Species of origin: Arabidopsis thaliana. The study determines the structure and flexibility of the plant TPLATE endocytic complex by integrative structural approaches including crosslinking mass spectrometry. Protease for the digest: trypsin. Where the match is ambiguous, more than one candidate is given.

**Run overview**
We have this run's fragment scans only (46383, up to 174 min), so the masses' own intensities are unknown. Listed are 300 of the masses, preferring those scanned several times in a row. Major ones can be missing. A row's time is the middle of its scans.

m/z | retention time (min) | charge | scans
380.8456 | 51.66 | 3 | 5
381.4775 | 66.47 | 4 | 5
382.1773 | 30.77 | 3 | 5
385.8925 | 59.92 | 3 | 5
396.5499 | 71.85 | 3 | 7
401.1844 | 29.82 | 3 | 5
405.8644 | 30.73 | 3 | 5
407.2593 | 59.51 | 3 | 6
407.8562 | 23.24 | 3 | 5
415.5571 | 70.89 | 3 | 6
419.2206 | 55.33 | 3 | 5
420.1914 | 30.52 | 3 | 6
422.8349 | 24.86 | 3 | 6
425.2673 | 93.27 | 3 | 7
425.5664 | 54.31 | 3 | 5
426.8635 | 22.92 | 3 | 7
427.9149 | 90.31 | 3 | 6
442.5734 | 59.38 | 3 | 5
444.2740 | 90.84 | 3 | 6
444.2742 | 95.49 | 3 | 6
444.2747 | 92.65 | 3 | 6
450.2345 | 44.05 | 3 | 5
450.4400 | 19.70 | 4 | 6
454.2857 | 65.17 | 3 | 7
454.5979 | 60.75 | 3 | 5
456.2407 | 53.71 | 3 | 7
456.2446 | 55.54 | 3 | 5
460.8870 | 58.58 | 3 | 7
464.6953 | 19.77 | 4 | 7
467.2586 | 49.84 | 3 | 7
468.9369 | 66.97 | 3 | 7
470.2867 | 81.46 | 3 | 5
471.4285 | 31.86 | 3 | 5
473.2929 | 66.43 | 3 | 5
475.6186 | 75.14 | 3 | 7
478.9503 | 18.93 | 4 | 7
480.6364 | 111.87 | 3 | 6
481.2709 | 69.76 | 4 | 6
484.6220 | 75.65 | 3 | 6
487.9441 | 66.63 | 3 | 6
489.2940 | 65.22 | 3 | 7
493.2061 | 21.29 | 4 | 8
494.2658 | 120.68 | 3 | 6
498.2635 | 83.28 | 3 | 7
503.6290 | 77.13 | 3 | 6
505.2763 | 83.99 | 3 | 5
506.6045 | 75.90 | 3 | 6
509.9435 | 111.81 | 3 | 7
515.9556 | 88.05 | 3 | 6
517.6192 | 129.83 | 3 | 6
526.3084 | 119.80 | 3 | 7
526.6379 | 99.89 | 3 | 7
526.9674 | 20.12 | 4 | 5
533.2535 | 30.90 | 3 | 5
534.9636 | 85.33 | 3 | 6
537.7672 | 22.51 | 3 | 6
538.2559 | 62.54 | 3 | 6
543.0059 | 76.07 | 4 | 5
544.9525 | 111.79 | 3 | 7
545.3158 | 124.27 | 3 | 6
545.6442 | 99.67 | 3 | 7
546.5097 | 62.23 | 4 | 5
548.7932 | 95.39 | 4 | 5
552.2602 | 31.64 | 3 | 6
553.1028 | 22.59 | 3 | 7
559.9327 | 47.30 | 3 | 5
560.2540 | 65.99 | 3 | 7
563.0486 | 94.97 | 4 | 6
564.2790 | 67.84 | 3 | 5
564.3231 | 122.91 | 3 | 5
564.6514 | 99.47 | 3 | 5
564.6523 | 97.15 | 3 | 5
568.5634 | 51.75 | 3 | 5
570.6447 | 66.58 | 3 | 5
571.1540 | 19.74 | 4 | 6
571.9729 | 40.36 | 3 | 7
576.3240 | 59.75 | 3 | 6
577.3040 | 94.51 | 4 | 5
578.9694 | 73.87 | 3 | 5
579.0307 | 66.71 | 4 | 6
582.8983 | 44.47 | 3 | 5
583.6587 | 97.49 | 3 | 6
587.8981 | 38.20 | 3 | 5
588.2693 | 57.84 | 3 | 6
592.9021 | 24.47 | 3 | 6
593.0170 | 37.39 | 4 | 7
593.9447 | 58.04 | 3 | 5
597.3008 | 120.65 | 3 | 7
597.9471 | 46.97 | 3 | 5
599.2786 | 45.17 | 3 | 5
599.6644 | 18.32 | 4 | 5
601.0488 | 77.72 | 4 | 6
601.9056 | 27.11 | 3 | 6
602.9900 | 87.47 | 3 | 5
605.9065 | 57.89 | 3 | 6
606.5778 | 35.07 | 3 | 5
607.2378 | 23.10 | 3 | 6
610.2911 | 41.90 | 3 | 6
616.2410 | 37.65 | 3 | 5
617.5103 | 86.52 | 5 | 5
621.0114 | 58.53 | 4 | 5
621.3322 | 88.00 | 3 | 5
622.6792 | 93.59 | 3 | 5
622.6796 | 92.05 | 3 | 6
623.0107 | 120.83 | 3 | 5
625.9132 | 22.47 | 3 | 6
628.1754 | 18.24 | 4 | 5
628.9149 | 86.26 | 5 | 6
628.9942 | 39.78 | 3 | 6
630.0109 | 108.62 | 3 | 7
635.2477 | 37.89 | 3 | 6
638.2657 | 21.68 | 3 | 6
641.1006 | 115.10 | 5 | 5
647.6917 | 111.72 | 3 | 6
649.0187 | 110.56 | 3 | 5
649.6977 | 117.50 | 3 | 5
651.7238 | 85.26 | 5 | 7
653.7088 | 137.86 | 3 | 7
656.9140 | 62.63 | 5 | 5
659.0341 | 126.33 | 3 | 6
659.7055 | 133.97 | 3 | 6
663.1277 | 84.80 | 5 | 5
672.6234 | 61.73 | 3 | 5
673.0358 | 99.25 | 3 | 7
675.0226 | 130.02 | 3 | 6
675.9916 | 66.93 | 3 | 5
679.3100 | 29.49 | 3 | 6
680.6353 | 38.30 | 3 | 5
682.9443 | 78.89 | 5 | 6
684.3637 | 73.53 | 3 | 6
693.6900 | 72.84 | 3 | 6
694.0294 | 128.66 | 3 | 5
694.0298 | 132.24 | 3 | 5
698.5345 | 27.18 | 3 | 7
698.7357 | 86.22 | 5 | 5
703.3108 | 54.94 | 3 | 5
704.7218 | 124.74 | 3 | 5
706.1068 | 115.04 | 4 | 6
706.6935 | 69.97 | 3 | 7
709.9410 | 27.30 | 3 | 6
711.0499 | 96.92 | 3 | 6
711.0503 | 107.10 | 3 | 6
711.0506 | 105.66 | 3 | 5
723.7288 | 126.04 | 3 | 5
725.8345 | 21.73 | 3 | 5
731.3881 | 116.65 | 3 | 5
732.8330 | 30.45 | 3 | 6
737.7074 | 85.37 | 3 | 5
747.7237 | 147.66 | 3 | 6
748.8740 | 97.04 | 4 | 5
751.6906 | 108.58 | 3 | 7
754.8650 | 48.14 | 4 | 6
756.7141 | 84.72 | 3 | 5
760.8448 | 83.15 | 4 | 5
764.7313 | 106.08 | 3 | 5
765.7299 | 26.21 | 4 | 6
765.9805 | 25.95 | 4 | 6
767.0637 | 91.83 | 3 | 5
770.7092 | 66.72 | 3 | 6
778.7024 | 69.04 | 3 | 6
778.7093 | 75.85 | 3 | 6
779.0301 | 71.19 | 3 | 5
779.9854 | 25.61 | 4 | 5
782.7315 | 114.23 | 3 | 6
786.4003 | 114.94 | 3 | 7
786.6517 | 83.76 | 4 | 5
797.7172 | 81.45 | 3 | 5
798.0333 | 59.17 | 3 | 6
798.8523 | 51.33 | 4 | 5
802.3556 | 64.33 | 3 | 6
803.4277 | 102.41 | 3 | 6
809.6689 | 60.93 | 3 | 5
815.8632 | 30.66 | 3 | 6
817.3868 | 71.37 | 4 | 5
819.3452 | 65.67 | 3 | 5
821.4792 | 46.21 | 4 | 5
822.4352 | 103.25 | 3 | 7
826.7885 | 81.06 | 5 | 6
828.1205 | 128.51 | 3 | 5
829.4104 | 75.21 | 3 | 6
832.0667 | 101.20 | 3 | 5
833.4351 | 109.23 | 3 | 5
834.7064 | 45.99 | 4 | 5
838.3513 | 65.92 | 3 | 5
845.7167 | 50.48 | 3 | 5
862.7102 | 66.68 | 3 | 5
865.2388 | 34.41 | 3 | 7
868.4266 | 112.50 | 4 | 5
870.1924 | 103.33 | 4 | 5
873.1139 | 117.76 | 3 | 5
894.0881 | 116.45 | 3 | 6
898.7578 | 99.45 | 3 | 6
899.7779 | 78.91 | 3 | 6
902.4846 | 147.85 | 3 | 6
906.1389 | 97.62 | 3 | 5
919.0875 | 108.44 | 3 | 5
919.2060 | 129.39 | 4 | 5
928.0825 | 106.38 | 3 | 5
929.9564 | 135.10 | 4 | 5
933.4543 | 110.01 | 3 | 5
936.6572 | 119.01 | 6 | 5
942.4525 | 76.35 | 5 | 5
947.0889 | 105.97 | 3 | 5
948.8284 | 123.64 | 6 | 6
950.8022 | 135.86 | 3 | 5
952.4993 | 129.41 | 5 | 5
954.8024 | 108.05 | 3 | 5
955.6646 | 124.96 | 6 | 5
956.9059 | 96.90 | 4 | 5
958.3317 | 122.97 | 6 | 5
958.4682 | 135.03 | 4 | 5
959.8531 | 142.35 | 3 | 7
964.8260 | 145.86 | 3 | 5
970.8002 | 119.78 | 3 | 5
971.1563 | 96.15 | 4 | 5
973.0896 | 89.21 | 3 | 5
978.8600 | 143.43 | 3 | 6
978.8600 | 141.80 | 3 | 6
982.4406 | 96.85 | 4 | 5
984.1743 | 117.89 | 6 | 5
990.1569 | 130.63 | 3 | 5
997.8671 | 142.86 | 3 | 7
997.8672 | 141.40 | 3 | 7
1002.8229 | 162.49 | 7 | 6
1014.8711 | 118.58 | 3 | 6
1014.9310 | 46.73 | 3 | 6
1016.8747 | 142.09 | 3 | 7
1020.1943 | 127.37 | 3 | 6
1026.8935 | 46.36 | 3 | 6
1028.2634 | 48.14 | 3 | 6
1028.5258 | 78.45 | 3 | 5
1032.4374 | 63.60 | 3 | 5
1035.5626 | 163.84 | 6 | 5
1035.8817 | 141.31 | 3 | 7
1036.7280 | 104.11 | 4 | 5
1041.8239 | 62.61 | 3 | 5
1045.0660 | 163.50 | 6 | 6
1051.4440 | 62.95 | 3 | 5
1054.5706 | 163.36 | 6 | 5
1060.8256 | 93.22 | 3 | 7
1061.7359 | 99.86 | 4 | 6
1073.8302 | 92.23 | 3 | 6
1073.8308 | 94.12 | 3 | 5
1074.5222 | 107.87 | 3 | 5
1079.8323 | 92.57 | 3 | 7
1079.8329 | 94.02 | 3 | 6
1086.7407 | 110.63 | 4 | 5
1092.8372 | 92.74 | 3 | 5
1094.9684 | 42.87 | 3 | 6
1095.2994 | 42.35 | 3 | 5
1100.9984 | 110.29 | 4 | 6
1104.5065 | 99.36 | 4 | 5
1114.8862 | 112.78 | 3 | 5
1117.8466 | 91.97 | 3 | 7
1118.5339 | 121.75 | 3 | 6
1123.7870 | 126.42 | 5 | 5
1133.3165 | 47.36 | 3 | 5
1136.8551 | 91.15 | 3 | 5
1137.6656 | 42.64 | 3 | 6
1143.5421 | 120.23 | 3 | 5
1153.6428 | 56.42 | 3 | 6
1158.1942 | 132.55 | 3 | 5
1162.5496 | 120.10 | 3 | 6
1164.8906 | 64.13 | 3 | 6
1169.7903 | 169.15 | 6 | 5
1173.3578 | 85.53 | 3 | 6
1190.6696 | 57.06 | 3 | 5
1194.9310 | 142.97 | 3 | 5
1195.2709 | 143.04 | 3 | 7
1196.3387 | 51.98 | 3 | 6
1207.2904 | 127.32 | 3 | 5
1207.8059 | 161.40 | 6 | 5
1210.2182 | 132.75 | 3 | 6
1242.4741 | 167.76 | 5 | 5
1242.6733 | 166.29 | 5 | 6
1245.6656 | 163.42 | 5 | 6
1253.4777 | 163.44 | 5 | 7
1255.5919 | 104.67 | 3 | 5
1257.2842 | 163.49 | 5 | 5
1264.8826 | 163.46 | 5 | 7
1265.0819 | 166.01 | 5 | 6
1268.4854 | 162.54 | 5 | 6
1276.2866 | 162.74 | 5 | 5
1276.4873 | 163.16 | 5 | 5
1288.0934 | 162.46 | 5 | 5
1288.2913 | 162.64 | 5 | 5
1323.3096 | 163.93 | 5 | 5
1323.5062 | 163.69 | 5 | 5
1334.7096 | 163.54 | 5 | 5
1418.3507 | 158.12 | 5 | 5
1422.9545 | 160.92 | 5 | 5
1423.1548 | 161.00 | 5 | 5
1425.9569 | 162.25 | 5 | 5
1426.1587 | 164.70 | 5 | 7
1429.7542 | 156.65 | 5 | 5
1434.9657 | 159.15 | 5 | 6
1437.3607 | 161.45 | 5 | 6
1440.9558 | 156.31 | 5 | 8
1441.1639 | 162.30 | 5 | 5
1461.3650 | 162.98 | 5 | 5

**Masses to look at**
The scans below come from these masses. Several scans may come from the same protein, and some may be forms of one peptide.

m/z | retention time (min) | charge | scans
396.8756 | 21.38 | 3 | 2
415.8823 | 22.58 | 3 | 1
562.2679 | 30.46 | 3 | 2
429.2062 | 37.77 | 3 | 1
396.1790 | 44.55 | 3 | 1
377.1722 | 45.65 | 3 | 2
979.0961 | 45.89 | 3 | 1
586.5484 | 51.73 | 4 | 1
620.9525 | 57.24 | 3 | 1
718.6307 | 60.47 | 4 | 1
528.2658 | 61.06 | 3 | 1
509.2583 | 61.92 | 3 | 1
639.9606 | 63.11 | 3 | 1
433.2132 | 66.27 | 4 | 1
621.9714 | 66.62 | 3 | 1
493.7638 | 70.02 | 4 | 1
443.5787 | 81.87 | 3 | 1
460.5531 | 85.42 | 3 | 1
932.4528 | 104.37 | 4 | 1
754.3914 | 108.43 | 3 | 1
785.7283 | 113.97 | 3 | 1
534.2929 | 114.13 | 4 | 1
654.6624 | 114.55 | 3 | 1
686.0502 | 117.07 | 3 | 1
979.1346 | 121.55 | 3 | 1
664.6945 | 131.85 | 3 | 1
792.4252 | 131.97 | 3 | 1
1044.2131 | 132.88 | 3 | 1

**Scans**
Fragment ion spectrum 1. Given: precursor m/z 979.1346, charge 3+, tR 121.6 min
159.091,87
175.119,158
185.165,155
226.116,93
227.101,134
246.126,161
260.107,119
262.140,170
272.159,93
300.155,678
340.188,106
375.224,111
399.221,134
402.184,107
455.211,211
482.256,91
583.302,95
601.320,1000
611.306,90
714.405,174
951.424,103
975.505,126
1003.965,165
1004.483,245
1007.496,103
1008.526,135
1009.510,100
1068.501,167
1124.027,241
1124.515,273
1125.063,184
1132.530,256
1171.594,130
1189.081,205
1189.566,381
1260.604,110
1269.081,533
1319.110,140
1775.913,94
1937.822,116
Explained peaks: internal PE at 227.101, internal VC(+57.02) at 260.107, y(2) at 262.140, a(3) at 272.159, b(3) at 300.155, internal LPE at 340.188, y(3) at 375.224, b(4) at 399.221, internal C(+57.02)LQ at 402.184, internal PELD at 455.211, y(5)-18 at 583.302, y(5) at 601.320, y(6) at 714.405, y(17)^2 at 1068.501, y(18)-17^2 at 1124.027, y(18)^2 at 1132.530, y(19)^2 at 1189.081, y(20)^2 at 1269.081
Best match: ADIVC(+57.02)LQEVQNDHFEEFFLPELDK
How sure: 90%

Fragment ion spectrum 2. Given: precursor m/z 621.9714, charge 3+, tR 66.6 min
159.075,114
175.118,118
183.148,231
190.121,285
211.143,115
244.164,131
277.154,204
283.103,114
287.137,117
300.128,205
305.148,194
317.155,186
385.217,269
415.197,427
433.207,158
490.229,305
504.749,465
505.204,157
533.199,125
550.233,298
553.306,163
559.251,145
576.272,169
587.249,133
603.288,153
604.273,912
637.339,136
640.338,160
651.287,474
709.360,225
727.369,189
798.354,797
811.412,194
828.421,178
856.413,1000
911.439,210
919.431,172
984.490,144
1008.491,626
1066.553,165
Explained peaks: internal AS at 159.075, y(1) at 175.118, internal PL-28 at 183.148, internal PL at 211.143, b(5)^2 at 277.154, b(3) at 385.217, y(8)^2 at 504.749, y(4) at 550.233, b(5) at 553.306, y(10)-17^2 at 604.273, b(6) at 640.338, y(5) at 651.287, b(7)-18 at 709.360, b(7) at 727.369, y(6) at 798.354, a(8) at 828.421, b(8) at 856.413, y(7) at 911.439, y(8) at 1008.491, b(10) at 1066.553
Best match: RLDPASSEPLFTNC(+57.02)TR
How sure: 99%

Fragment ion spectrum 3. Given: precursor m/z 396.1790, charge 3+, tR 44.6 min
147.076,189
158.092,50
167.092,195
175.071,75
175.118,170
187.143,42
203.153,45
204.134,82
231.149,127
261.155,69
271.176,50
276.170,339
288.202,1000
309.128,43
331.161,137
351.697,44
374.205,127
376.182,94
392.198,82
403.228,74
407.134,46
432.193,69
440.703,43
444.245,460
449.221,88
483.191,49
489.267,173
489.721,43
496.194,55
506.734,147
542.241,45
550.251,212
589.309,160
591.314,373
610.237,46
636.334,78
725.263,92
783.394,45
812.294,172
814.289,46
Explained peaks: a(2) at 147.076, y(1)-17 at 158.092, b(2) at 175.071, y(1) at 175.118, y(2)-17 at 271.176, y(2) at 288.202, internal NH(+57.02) at 309.128, y(5)^2 at 392.198, y(3) at 403.228, y(6)-17^2 at 440.703, y(6)^2 at 449.221, internal H(+57.02)WD at 496.194, y(7)^2 at 506.734, y(8)^2 at 550.251, y(4) at 589.309, internal DNH(+57.02)W at 610.237, y(5) at 783.394
Best match: SSDNH(+57.02)WDLR
How sure: 90%

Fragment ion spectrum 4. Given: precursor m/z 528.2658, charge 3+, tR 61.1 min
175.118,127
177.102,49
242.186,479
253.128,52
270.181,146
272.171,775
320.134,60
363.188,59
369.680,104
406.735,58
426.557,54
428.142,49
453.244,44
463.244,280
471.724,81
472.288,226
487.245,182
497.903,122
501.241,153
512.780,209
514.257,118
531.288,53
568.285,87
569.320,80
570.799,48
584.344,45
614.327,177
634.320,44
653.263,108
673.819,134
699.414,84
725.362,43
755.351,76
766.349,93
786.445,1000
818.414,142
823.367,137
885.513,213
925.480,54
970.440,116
Explained peaks: y(1) at 175.118, y(5)^2 at 363.188, b(4)-18 at 428.142, y(7)^2 at 463.244, y(8)^2 at 512.780, y(4)-17 at 514.257, y(4) at 531.288, y(9)^2 at 569.320, y(5) at 725.362, y(7) at 925.480
Best match: ESDNLVSLH(+57.02)DQIR
How sure: 90%

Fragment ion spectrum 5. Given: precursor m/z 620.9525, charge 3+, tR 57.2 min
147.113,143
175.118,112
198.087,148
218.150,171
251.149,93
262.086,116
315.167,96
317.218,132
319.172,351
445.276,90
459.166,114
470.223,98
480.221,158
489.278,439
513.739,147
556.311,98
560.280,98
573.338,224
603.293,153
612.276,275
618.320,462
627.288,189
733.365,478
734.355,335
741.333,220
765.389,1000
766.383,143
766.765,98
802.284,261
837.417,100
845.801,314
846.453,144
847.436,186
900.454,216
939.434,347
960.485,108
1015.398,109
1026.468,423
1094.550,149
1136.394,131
Explained peaks: y(1) at 147.113, y(2) at 218.150, b(2) at 251.149, y(3) at 317.218, y(4) at 445.276, b(4) at 480.221, y(5)-17 at 556.311, y(5) at 573.338, b(5) at 627.288, y(6) at 733.365, b(6) at 741.333, y(7) at 846.453, y(8) at 960.485, b(8) at 1015.398
Best match: IHDNFNC(+57.02)NLC(+57.02)QQVAK
How sure: 99%

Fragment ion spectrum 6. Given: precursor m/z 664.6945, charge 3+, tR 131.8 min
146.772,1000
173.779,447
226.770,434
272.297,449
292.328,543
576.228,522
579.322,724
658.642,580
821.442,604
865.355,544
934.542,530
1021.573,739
Explained peaks: y(4) at 579.322, y(6) at 821.442, y(7) at 934.542, y(8) at 1021.573
Best match: AEDILSTLQSLELIQYR
How sure: 90%

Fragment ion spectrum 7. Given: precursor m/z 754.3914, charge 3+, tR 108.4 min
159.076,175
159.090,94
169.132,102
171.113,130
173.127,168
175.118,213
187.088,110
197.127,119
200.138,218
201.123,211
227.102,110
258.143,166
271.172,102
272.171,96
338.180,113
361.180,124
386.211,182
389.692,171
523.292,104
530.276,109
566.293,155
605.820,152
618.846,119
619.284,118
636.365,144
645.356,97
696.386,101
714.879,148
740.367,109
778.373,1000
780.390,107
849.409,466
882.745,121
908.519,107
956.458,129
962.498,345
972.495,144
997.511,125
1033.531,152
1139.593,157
Explained peaks: internal SA at 159.076, internal IG at 171.113, a(2) at 173.127, y(1) at 175.118, b(2) at 201.123, b(3) at 258.143, y(2) at 338.180, y(6)^2 at 389.692, y(4) at 566.293, y(6) at 778.373, y(7) at 849.409, y(8) at 962.498, y(9) at 1033.531, b(12)-18 at 1139.593
Best match: SIGLSTLSPDVSAALAPDVEYR
How sure: 90%

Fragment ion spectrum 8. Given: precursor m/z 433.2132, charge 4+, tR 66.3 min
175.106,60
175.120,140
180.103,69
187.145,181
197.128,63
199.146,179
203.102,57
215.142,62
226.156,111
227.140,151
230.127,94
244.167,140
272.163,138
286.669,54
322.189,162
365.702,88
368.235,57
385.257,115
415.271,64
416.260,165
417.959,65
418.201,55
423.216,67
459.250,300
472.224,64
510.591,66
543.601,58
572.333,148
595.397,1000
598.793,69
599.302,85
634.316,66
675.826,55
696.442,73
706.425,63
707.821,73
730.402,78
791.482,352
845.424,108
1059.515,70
Explained peaks: a(2) at 175.106, y(1) at 175.120, b(2) at 203.102, y(3)^2 at 230.127, internal SAL at 272.163, y(4)^2 at 286.669, y(2) at 322.189, y(6)^2 at 365.702, y(7)^2 at 423.216, y(3) at 459.250, y(12)^3 at 472.224, y(14)^3 at 543.601, y(4) at 572.333, y(10)^2 at 598.793, y(11)^2 at 634.316, y(12)^2 at 707.821, y(6) at 730.402, y(7) at 845.424, y(9) at 1059.515
Best match: TTLM(+15.99)AHDVDSALHFR
How sure: 99%

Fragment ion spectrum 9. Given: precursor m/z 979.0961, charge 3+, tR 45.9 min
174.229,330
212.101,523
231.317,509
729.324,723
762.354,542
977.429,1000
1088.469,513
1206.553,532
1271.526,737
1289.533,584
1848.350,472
Explained peaks: b(6) at 729.324, y(8) at 977.429, y(9)-17 at 1088.469, y(10) at 1206.553, b(12)-18 at 1271.526, b(12) at 1289.533
Best match: LDHDFTTNNSGSPNTQTQSQEEQNSR
How sure: 60%
Other possibilities: another sequence or form (prob. 40%)

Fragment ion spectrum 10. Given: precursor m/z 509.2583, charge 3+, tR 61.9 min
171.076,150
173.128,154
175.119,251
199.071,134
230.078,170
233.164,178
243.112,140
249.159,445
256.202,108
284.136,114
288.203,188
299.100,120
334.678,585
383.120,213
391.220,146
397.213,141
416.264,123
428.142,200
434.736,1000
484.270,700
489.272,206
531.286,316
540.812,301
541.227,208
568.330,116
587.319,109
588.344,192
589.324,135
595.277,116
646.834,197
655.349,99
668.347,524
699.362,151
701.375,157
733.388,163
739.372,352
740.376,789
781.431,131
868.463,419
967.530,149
Compared with scan 4, this peptide measures about 57.02 Da lighter. Recurring here: scan 4's y(1) and y(4). Moved by the same mass, divided by the ion's charge: that scan's y(5) to 668.347, y(5)^2 to 334.678, y(7) to 868.463, y(7)^2 to 434.736, y(8)^2 to 484.270.
Explained peaks: y(1) at 175.119, b(2)-18 at 199.071, internal DN at 230.078, y(2) at 288.203, y(5)^2 at 334.678, y(6)^2 at 391.220, y(3) at 416.264, b(4)-18 at 428.142, y(7)^2 at 434.736, y(8)^2 at 484.270, y(4) at 531.286, y(9)^2 at 540.812, b(5)-18 at 541.227, y(10)-17^2 at 589.324, y(11)-17^2 at 646.834, y(11)^2 at 655.349, y(5) at 668.347, y(6) at 781.431, y(7) at 868.463, y(8) at 967.530
Best match: ESDNLVSLHDQIR
How sure: 99%

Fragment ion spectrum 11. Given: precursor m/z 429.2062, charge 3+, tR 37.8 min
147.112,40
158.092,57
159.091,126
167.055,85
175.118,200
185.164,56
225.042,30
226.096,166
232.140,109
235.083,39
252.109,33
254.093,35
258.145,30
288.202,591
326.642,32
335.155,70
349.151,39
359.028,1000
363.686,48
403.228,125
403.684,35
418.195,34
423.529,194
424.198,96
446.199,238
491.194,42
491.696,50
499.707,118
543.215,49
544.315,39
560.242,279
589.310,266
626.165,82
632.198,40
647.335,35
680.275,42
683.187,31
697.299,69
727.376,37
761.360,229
Relative to scan 3, the neutral mass is about 99.08 Da heavier. Shared peaks include that scan's y(1), y(2), y(3) and y(4).
Explained peaks: y(1)-17 at 158.092, immonium W at 159.091, y(1) at 175.118, internal NH at 252.109, y(2) at 288.202, b(6)^2 at 349.151, y(5)^2 at 363.686, y(3) at 403.228, precursor-17^3 at 423.529, b(4) at 446.199, b(8)-17^2 at 491.194, b(8)-17^2 iso1 at 491.696, b(8)^2 at 499.707, b(5)-17 at 543.215, b(5) at 560.242, y(4) at 589.310, b(6)-17 at 680.275, b(6) at 697.299
Best match: RSSDNHWDLR
How sure: 99%

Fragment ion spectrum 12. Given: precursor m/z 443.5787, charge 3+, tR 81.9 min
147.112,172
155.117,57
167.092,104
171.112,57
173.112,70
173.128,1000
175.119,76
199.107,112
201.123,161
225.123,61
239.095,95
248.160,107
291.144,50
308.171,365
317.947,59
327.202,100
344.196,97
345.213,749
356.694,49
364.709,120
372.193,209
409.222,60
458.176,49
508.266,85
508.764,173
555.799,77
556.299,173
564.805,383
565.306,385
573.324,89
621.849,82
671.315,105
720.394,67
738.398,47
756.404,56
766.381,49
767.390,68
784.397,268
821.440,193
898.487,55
Explained peaks: y(1) at 147.112, internal PT-28 at 171.112, y(3)^2 at 173.112, a(2) at 173.128, internal PT at 199.107, b(2) at 201.123, y(2) at 248.160, internal LH(+57.02) at 308.171, y(3)-18 at 327.202, y(3) at 345.213, internal LH(+57.02)T at 409.222, y(8)^2 at 508.266, y(9)-18^2 at 555.799, y(5)-17 at 556.299, y(9)^2 at 564.805, y(9)^2 iso1 at 565.306, y(5) at 573.324, y(6) at 720.394, b(6)-18 at 738.398, b(6) at 756.404, y(7) at 821.440
Best match: SLLH(+57.02)TFLDPTK
How sure: 90%

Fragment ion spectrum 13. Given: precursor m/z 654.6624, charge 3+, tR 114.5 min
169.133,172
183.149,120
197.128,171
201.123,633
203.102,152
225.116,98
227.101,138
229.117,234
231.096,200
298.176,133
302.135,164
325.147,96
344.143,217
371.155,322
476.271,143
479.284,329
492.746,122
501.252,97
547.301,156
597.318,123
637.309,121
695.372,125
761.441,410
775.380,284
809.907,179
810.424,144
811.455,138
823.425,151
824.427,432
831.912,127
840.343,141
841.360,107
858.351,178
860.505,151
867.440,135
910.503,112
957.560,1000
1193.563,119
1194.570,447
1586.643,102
Explained peaks: internal PV-28 at 169.133, internal PV at 197.128, a(2) at 201.123, internal PE at 227.101, b(2) at 229.117, internal PVT at 298.176, b(3) at 344.143, y(4) at 476.271, y(9)^2 at 479.284, y(5) at 547.301, y(7) at 761.441, y(15)^2 at 809.907, b(8)-18 at 840.343, b(8) at 858.351, y(8) at 860.505, y(16)^2 at 867.440, y(9) at 957.560
Best match: DLDPESNSFPVTLADLTK
How sure: 90%

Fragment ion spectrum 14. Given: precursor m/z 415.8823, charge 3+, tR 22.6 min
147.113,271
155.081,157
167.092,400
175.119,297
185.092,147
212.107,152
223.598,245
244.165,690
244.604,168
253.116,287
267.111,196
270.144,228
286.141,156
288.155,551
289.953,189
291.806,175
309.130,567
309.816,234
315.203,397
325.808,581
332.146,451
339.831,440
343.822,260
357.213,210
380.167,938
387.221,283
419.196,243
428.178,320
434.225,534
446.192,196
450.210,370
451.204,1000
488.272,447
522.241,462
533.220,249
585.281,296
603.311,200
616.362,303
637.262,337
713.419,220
Explained peaks: y(1) at 147.113, b(3)^2 at 223.598, y(2) at 244.165, b(4)^2 at 267.111, internal PST at 286.141, y(3) at 315.203, b(2) at 332.146, y(7)^2 at 357.213, b(3)-18 at 428.178, b(3) at 446.192, b(4) at 533.220, y(6) at 616.362, y(7) at 713.419
Best match: HH(+57.02)NSPSTIAPK
How sure: 30%
Other possibilities: H(+57.02)HNSPSTIAPK (prob. 30%); (+57.02)-HHNSPSTIAPK (prob. 15%); another sequence or form (prob. 25%)
Too few site-determining ions to place the modification firmly.

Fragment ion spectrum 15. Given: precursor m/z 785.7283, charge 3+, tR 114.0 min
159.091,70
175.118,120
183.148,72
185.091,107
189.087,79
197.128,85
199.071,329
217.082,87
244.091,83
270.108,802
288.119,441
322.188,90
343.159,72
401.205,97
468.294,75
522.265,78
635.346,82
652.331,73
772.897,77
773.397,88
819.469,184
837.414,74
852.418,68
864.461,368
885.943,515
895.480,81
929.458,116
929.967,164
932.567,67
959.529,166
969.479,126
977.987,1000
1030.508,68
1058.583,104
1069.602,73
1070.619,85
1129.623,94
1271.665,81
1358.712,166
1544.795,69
Explained peaks: immonium W at 159.091, y(1) at 175.118, internal PS at 185.091, a(2) at 189.087, b(2)-18 at 199.071, b(2) at 217.082, b(3)-18 at 270.108, b(3) at 288.119, y(2) at 322.188, b(4) at 401.205, y(4) at 522.265, y(5) at 635.346, y(13)^2 at 772.897, y(13)^2 iso1 at 773.397, y(7) at 819.469, y(14)^2 at 837.414, y(15)^2 at 885.943, y(16)^2 at 929.458, y(16)^2 iso1 at 929.967, y(8) at 932.567, y(17)-17^2 at 969.479, y(17)^2 at 977.987, y(9) at 1069.602, y(11) at 1271.665, y(12) at 1358.712, y(13) at 1544.795
Best match: DTALPSPEWSSDHIALLAEFR
How sure: 99%

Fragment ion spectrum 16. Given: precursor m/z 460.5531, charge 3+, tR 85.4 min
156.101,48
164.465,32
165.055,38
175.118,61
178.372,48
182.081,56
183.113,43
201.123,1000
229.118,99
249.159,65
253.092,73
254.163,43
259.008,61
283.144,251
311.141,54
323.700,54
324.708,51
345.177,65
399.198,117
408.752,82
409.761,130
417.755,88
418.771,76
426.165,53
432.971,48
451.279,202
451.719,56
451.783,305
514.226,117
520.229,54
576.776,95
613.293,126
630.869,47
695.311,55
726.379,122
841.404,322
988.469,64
Explained peaks: a(2) at 201.123, b(2) at 229.118, internal DH at 253.092, internal YF-28 at 283.144, internal YF at 311.141, y(3) at 399.198, internal YFD at 426.165, y(4) at 514.226, y(5) at 613.293, y(6) at 726.379, y(7) at 841.404, y(8) at 988.469
Best match: DIYFDLVDHDK
How sure: 98%

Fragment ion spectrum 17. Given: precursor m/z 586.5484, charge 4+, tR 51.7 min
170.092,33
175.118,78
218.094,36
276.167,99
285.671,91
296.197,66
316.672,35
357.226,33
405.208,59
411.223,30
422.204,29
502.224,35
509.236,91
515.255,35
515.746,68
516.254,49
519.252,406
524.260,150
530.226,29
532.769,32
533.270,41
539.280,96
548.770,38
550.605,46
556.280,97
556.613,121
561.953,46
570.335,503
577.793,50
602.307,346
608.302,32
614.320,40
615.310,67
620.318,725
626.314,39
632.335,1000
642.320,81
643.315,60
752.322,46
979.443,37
Explained peaks: -
Best match: no reliable match

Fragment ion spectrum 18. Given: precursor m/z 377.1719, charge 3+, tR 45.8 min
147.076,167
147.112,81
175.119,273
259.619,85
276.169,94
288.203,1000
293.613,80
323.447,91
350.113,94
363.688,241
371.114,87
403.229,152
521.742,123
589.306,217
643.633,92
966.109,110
Compared with scan 3, this peptide measures about 57.02 Da lighter. Shared peaks include that scan's y(1), y(2), y(3) and y(4). Moved by the same mass, divided by the ion's charge: scan 3's y(5)^2 to 363.688, y(8)^2 to 521.742.
Explained peaks: a(2) at 147.076, y(1) at 175.119, y(2) at 288.203, y(5)^2 at 363.688, y(3) at 403.229, y(8)^2 at 521.742, y(4) at 589.306
Best match: SSDNHWDLR
How sure: 99%

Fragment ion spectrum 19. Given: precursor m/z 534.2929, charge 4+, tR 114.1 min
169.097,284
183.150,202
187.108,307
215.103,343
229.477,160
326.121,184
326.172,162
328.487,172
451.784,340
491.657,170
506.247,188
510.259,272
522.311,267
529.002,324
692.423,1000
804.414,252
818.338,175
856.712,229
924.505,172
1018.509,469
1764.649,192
Explained peaks: a(2) at 187.108, b(2) at 215.103, internal DPL at 326.172, y(8)^2 at 451.784, y(4) at 522.311, y(6) at 692.423, b(9) at 1018.509
Best match: VDPLHPDLMVDPLGILRPH
How sure: 90%

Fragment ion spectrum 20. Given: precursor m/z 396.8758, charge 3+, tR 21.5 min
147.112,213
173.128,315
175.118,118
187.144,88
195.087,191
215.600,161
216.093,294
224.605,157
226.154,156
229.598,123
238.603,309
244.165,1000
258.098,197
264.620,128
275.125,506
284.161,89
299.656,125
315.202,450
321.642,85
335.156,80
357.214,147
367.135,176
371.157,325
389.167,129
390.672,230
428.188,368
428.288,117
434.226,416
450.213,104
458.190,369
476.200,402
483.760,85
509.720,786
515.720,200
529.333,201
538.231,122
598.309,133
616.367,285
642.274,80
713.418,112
Explained peaks: y(1) at 147.112, b(3)^2 at 195.087, y(2)-18 at 226.154, b(4)-18^2 at 229.598, b(4)^2 at 238.603, y(2) at 244.165, b(2) at 275.125, y(3) at 315.202, b(6)-18^2 at 321.642, y(7)^2 at 357.214, b(3)-18 at 371.157, b(3) at 389.167, y(4) at 428.288, b(4)-18 at 458.190, b(4) at 476.200, y(5) at 529.333, y(6) at 616.367, b(6)-18 at 642.274, y(7) at 713.418
Best match: HHNSPSTIAPK
How sure: 99%

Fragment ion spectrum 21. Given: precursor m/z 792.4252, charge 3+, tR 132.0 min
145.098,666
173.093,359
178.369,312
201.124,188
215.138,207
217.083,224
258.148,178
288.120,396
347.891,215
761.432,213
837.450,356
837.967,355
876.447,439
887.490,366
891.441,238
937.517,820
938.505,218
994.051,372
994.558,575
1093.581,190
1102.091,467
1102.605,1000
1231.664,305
Explained peaks: a(2) at 145.098, b(2) at 173.093, internal TV at 201.124, internal TL at 215.138, internal DT at 217.083, b(3) at 288.120, y(14)^2 at 837.450, y(7) at 876.447, y(16)^2 at 937.517, y(17)^2 at 994.051, y(17)^2 iso1 at 994.558, y(19)-17^2 at 1093.581, y(19)^2 at 1102.091, y(9) at 1102.605, y(10) at 1231.664
Best match: TADTLTVESLLELLDEESLRK
How sure: 90%

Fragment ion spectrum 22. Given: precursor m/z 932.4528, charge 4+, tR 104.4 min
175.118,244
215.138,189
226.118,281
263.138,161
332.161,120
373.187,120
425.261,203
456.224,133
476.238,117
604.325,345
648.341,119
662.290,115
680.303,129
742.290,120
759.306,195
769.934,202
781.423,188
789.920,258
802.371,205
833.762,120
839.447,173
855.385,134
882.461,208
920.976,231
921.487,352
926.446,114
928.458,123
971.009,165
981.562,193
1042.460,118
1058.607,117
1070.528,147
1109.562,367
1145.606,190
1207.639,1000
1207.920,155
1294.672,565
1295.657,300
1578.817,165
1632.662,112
Explained peaks: y(1) at 175.118, a(2) at 215.138, internal PQ at 226.118, internal VY at 263.138, internal PQF at 373.187, y(3) at 425.261, y(10)^2 at 604.325, internal PENNPQ at 680.303, b(7)-17 at 742.290, b(7) at 759.306, y(6) at 781.423, y(14)^2 at 789.920, y(15)^2 at 839.447, y(16)^2 at 920.976, y(10) at 1207.639, y(11) at 1294.672, y(14) at 1578.817
Best match: ELSNEDAPENNPQFTTVYVGNLSPEVTQLDLHR
How sure: 90%

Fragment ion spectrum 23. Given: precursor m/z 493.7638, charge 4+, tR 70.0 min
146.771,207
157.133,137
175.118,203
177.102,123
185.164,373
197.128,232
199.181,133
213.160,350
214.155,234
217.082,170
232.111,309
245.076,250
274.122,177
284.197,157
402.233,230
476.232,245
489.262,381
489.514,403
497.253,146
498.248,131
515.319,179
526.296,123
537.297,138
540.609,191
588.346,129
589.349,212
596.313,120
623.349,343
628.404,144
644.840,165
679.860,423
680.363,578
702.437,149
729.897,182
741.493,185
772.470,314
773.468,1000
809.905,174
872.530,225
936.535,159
Explained peaks: a(2) at 214.155, precursor-18^4 at 489.262, precursor-17^4 at 489.514, b(4)-18 at 497.253, b(4)-17 at 498.248, y(4) at 526.296, b(5)-18 at 596.313, y(5) at 623.349, y(12)^2 at 679.860, y(12)^2 iso1 at 680.363
Best match: QLLC(+57.02)VANTHVNVPHELK
How sure: 60%
Other possibilities: another sequence or form (prob. 40%)

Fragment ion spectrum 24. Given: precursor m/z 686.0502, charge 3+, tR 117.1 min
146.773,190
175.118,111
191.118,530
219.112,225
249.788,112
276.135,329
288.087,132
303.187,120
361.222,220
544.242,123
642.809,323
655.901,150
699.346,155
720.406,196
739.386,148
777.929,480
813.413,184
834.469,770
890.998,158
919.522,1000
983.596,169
Explained peaks: a(2) at 191.118, b(2) at 219.112, b(3) at 276.135, y(12)^2 at 720.406, y(13)^2 at 777.929, y(14)^2 at 834.469, y(15)^2 at 890.998, y(16)^2 at 919.522, y(8) at 983.596
Best match: AFGIIDEVIDERPLELVK
How sure: 90%

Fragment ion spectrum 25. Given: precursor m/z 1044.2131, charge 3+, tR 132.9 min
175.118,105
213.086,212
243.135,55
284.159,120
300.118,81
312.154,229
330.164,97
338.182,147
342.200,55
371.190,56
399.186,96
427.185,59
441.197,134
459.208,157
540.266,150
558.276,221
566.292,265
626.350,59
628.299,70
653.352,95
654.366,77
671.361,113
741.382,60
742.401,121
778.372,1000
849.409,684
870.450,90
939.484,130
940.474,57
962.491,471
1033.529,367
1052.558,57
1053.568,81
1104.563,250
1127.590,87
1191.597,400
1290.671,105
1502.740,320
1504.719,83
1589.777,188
Compared with scan 7, this peptide measures about 869.47 Da heavier. Shared peaks include that scan's y(1), y(2), y(4), y(6), y(7), y(8) and y(9). Shifted by that mass: scan 7's b(3) to 1127.590 (b(11) here).
Explained peaks: y(1) at 175.118, internal PD at 213.086, internal IE at 243.135, internal SPD at 300.118, b(3)-18 at 312.154, b(3) at 330.164, y(2) at 338.182, internal IEV at 342.200, internal SPDV at 399.186, b(4)-18 at 441.197, b(4) at 459.208, b(5)-18 at 540.266, b(5) at 558.276, y(4) at 566.292, b(6)-18 at 653.352, b(6) at 671.361, b(7) at 742.401, y(6) at 778.372, y(7) at 849.409, b(8) at 870.450, b(9)-18 at 939.484, y(8) at 962.491, y(9) at 1033.529, b(10)-18 at 1052.558, y(10) at 1104.563, b(11) at 1127.590, y(11) at 1191.597, y(12) at 1290.671, y(14) at 1502.740, y(15) at 1589.777
Best match: ESIEVIAQSIGLSTLSPDVSAALAPDVEYR
How sure: 99%

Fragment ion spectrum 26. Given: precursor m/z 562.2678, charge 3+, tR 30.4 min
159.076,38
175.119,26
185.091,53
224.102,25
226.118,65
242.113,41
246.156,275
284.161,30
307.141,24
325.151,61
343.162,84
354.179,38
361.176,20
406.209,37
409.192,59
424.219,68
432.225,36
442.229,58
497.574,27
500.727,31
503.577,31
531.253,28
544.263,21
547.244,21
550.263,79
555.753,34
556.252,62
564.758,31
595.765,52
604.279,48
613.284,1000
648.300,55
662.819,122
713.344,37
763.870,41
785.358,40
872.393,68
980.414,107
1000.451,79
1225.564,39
Explained peaks: b(2) at 159.076, y(1) at 175.119, internal PQ at 226.118, b(3)-18 at 242.113, y(2) at 246.156, b(4)-18 at 343.162, internal PQQ at 354.179, b(4) at 361.176, y(4) at 432.225, b(5)-18 at 442.229, y(9)^2 at 500.727, y(5) at 547.244, y(10)-18^2 at 555.753, y(10)-17^2 at 556.252, y(10)^2 at 564.758, y(11)-18^2 at 604.279, y(11)^2 at 613.284, y(6) at 648.300, b(13)^2 at 662.819, y(13)^2 at 713.344, y(14)^2 at 763.870, y(7) at 785.358, y(8) at 872.393, y(9) at 1000.451, y(11) at 1225.564
Best match: GTTTVPQQSHTDADAR
How sure: 99%

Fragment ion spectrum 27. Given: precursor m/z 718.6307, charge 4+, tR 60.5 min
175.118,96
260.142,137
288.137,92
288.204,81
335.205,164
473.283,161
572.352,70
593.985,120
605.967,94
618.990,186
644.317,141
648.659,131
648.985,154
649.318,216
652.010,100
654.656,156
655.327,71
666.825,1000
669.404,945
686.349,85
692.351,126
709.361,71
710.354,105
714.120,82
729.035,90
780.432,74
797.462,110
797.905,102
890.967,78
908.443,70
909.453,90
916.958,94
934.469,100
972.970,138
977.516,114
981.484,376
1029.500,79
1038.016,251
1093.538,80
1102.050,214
Explained peaks: y(1) at 175.118, y(2) at 288.204, y(6)^2 at 335.205, y(4) at 473.283, y(5) at 572.352, b(16)^3 at 654.656, y(6) at 669.404, b(17)^3 at 692.351, precursor-18^4 at 714.120, y(7)-17 at 780.432, y(7) at 797.462, b(15)-17^2 at 908.443, b(15)^2 at 916.958, b(16)-17^2 at 972.970, b(16)^2 at 981.484, b(17)-17^2 at 1029.500, b(17)^2 at 1038.016, b(18)-17^2 at 1093.538, b(18)^2 at 1102.050
Best match: QNHTYRPNRPLTPQEELQPVGQIR
How sure: 90%

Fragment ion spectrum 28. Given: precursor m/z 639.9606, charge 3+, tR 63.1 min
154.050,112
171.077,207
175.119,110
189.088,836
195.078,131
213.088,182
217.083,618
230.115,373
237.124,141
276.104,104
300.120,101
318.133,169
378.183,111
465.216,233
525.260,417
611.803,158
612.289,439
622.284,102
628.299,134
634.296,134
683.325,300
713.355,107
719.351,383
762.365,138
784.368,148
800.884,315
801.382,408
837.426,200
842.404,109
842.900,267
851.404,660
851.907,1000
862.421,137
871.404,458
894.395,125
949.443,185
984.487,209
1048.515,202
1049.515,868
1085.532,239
Explained peaks: a(2) at 189.088, b(2) at 217.083, b(3)-18 at 300.120, b(3) at 318.133, y(3) at 378.183, y(4) at 465.216, y(11)^2 at 611.803, y(5) at 612.289, precursor-17^3 at 634.296, y(6) at 683.325, y(13)^2 at 719.351, y(7) at 784.368, y(14)^2 at 800.884, y(14)^2 iso1 at 801.382, y(15)-18^2 at 842.404, y(15)-17^2 at 842.900, y(15)^2 at 851.404, y(15)^2 iso1 at 851.907, y(8) at 871.404, y(9) at 984.487, y(10) at 1085.532
Best match: SETYSQHTLSTAFSC(+57.02)AK
How sure: 99%

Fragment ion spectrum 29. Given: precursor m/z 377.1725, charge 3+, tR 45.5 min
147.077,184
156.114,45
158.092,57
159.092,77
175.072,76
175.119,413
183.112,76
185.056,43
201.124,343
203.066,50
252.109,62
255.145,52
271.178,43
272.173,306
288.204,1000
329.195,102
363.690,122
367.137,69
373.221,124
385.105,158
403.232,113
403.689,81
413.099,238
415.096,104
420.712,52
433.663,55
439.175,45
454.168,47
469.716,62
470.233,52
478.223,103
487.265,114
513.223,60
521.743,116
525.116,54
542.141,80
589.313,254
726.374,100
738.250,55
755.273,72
Same precursor as scan 18 and at about the same time. Recurring here: that scan's y(1), y(2), y(3), y(4), y(5)^2 and y(8)^2.
Explained peaks: a(2) at 147.077, y(1)-17 at 158.092, immonium W at 159.092, b(2) at 175.072, y(1) at 175.119, internal SD-18 at 185.056, internal SD at 203.066, internal NH at 252.109, y(2)-17 at 271.178, y(2) at 288.204, y(5)^2 at 363.690, internal DNH at 367.137, y(3) at 403.232, y(6)^2 at 420.712, internal HWD at 439.175, internal SDNH at 454.168, y(7)-17^2 at 469.716, y(7)^2 at 478.223, y(8)-17^2 at 513.223, y(8)^2 at 521.743, y(4) at 589.313, y(5) at 726.374
Best match: SSDNHWDLR
How sure: 99%

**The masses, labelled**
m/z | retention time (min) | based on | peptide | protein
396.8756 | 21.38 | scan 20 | HHNSPSTIAPK | TAF6B
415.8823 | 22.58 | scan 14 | HH(+57.02)NSPSTIAPK (only a guess) | TAF6B, if the peptide is right
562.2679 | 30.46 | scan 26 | GTTTVPQQSHTDADAR | TAF6B
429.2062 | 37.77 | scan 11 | RSSDNHWDLR | TAF6B
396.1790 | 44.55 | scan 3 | SSDNH(+57.02)WDLR | TAF6B
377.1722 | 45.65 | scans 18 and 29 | SSDNHWDLR | TAF6B
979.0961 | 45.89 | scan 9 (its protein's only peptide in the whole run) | LDHDFTTNNSGSPNTQTQSQEEQNSR (uncertain) | AHL15, if the peptide is right (rests on one peptide)
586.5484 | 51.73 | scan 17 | unlabelled | -
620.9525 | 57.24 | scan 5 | IHDNFNC(+57.02)NLC(+57.02)QQVAK | hypothetical protein (A0A7G2EYB3)
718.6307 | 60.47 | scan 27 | QNHTYRPNRPLTPQEELQPVGQIR | UBP12
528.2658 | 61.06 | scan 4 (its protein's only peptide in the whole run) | ESDNLVSLH(+57.02)DQIR | VPS52 (rests on one peptide)
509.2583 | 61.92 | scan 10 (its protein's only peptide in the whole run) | ESDNLVSLHDQIR | VPS52 (rests on one peptide)
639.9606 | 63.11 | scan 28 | SETYSQHTLSTAFSC(+57.02)AK | hypothetical protein (A0A7G2EYB3)
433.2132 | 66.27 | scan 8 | TTLM(+15.99)AHDVDSALHFR | TAF6B
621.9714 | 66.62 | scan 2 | RLDPASSEPLFTNC(+57.02)TR | CCR4-1
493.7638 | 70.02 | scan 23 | QLLC(+57.02)VANTHVNVPHELK (uncertain) | CCR4-1, if the peptide is right
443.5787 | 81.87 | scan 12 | SLLH(+57.02)TFLDPTK | TAF6B
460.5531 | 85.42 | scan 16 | DIYFDLVDHDK | UBP12
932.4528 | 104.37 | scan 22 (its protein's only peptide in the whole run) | ELSNEDAPENNPQFTTVYVGNLSPEVTQLDLHR | UBP1A (rests on one peptide)
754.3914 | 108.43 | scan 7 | SIGLSTLSPDVSAALAPDVEYR | TAF6B
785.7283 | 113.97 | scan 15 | DTALPSPEWSSDHIALLAEFR | CCR4-1
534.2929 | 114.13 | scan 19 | VDPLHPDLMVDPLGILRPH | CCR4-1
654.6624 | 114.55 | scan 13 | DLDPESNSFPVTLADLTK | Uncharacterized protein (A0A178UUC0)
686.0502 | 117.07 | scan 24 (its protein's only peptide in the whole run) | AFGIIDEVIDERPLELVK | CLPP2 (rests on one peptide)
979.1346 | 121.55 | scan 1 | ADIVC(+57.02)LQEVQNDHFEEFFLPELDK | CCR4-1
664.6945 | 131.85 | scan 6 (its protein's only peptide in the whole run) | AEDILSTLQSLELIQYR | HAM1 (or a close relative) (rests on one peptide)
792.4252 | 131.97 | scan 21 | TADTLTVESLLELLDEESLRK | CCR4-1
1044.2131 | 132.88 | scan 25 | ESIEVIAQSIGLSTLSPDVSAALAPDVEYR | TAF6B

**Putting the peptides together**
- Scans 1, 2, 15, 19 and 21: 5 peptides of Carbon catabolite repressor protein 4 homolog 1 (CCR4-1, Q8W0Z9). These scans cover residues 292-315, 474-492, 523-538 and 550-591 of its 602 residues. Scan 23 may belong here too.
- Scans 3, 7, 8, 11, 12, 18, 20, 25, 26 and 29: 8 peptides of Transcription initiation factor TFIID subunit 6b (TAF6B, F4HVA6). These scans cover residues 5-34, 75-89, 283-292, 320-330 and 464-490 of its 527 residues. Scan 14 may belong here too.
- Scans 5 and 28: 2 peptides of hypothetical protein (AT9943_LOCUS15704, A0A7G2EYB3). These scans cover residues 185-199 and 323-339 of its 433 residues.
- Scans 16 and 27: 2 peptides of Ubiquitin C-terminal hydrolase 12 (UBP12, Q9FPT1). These scans cover residues 585-595 and 634-657 of its 1116 residues.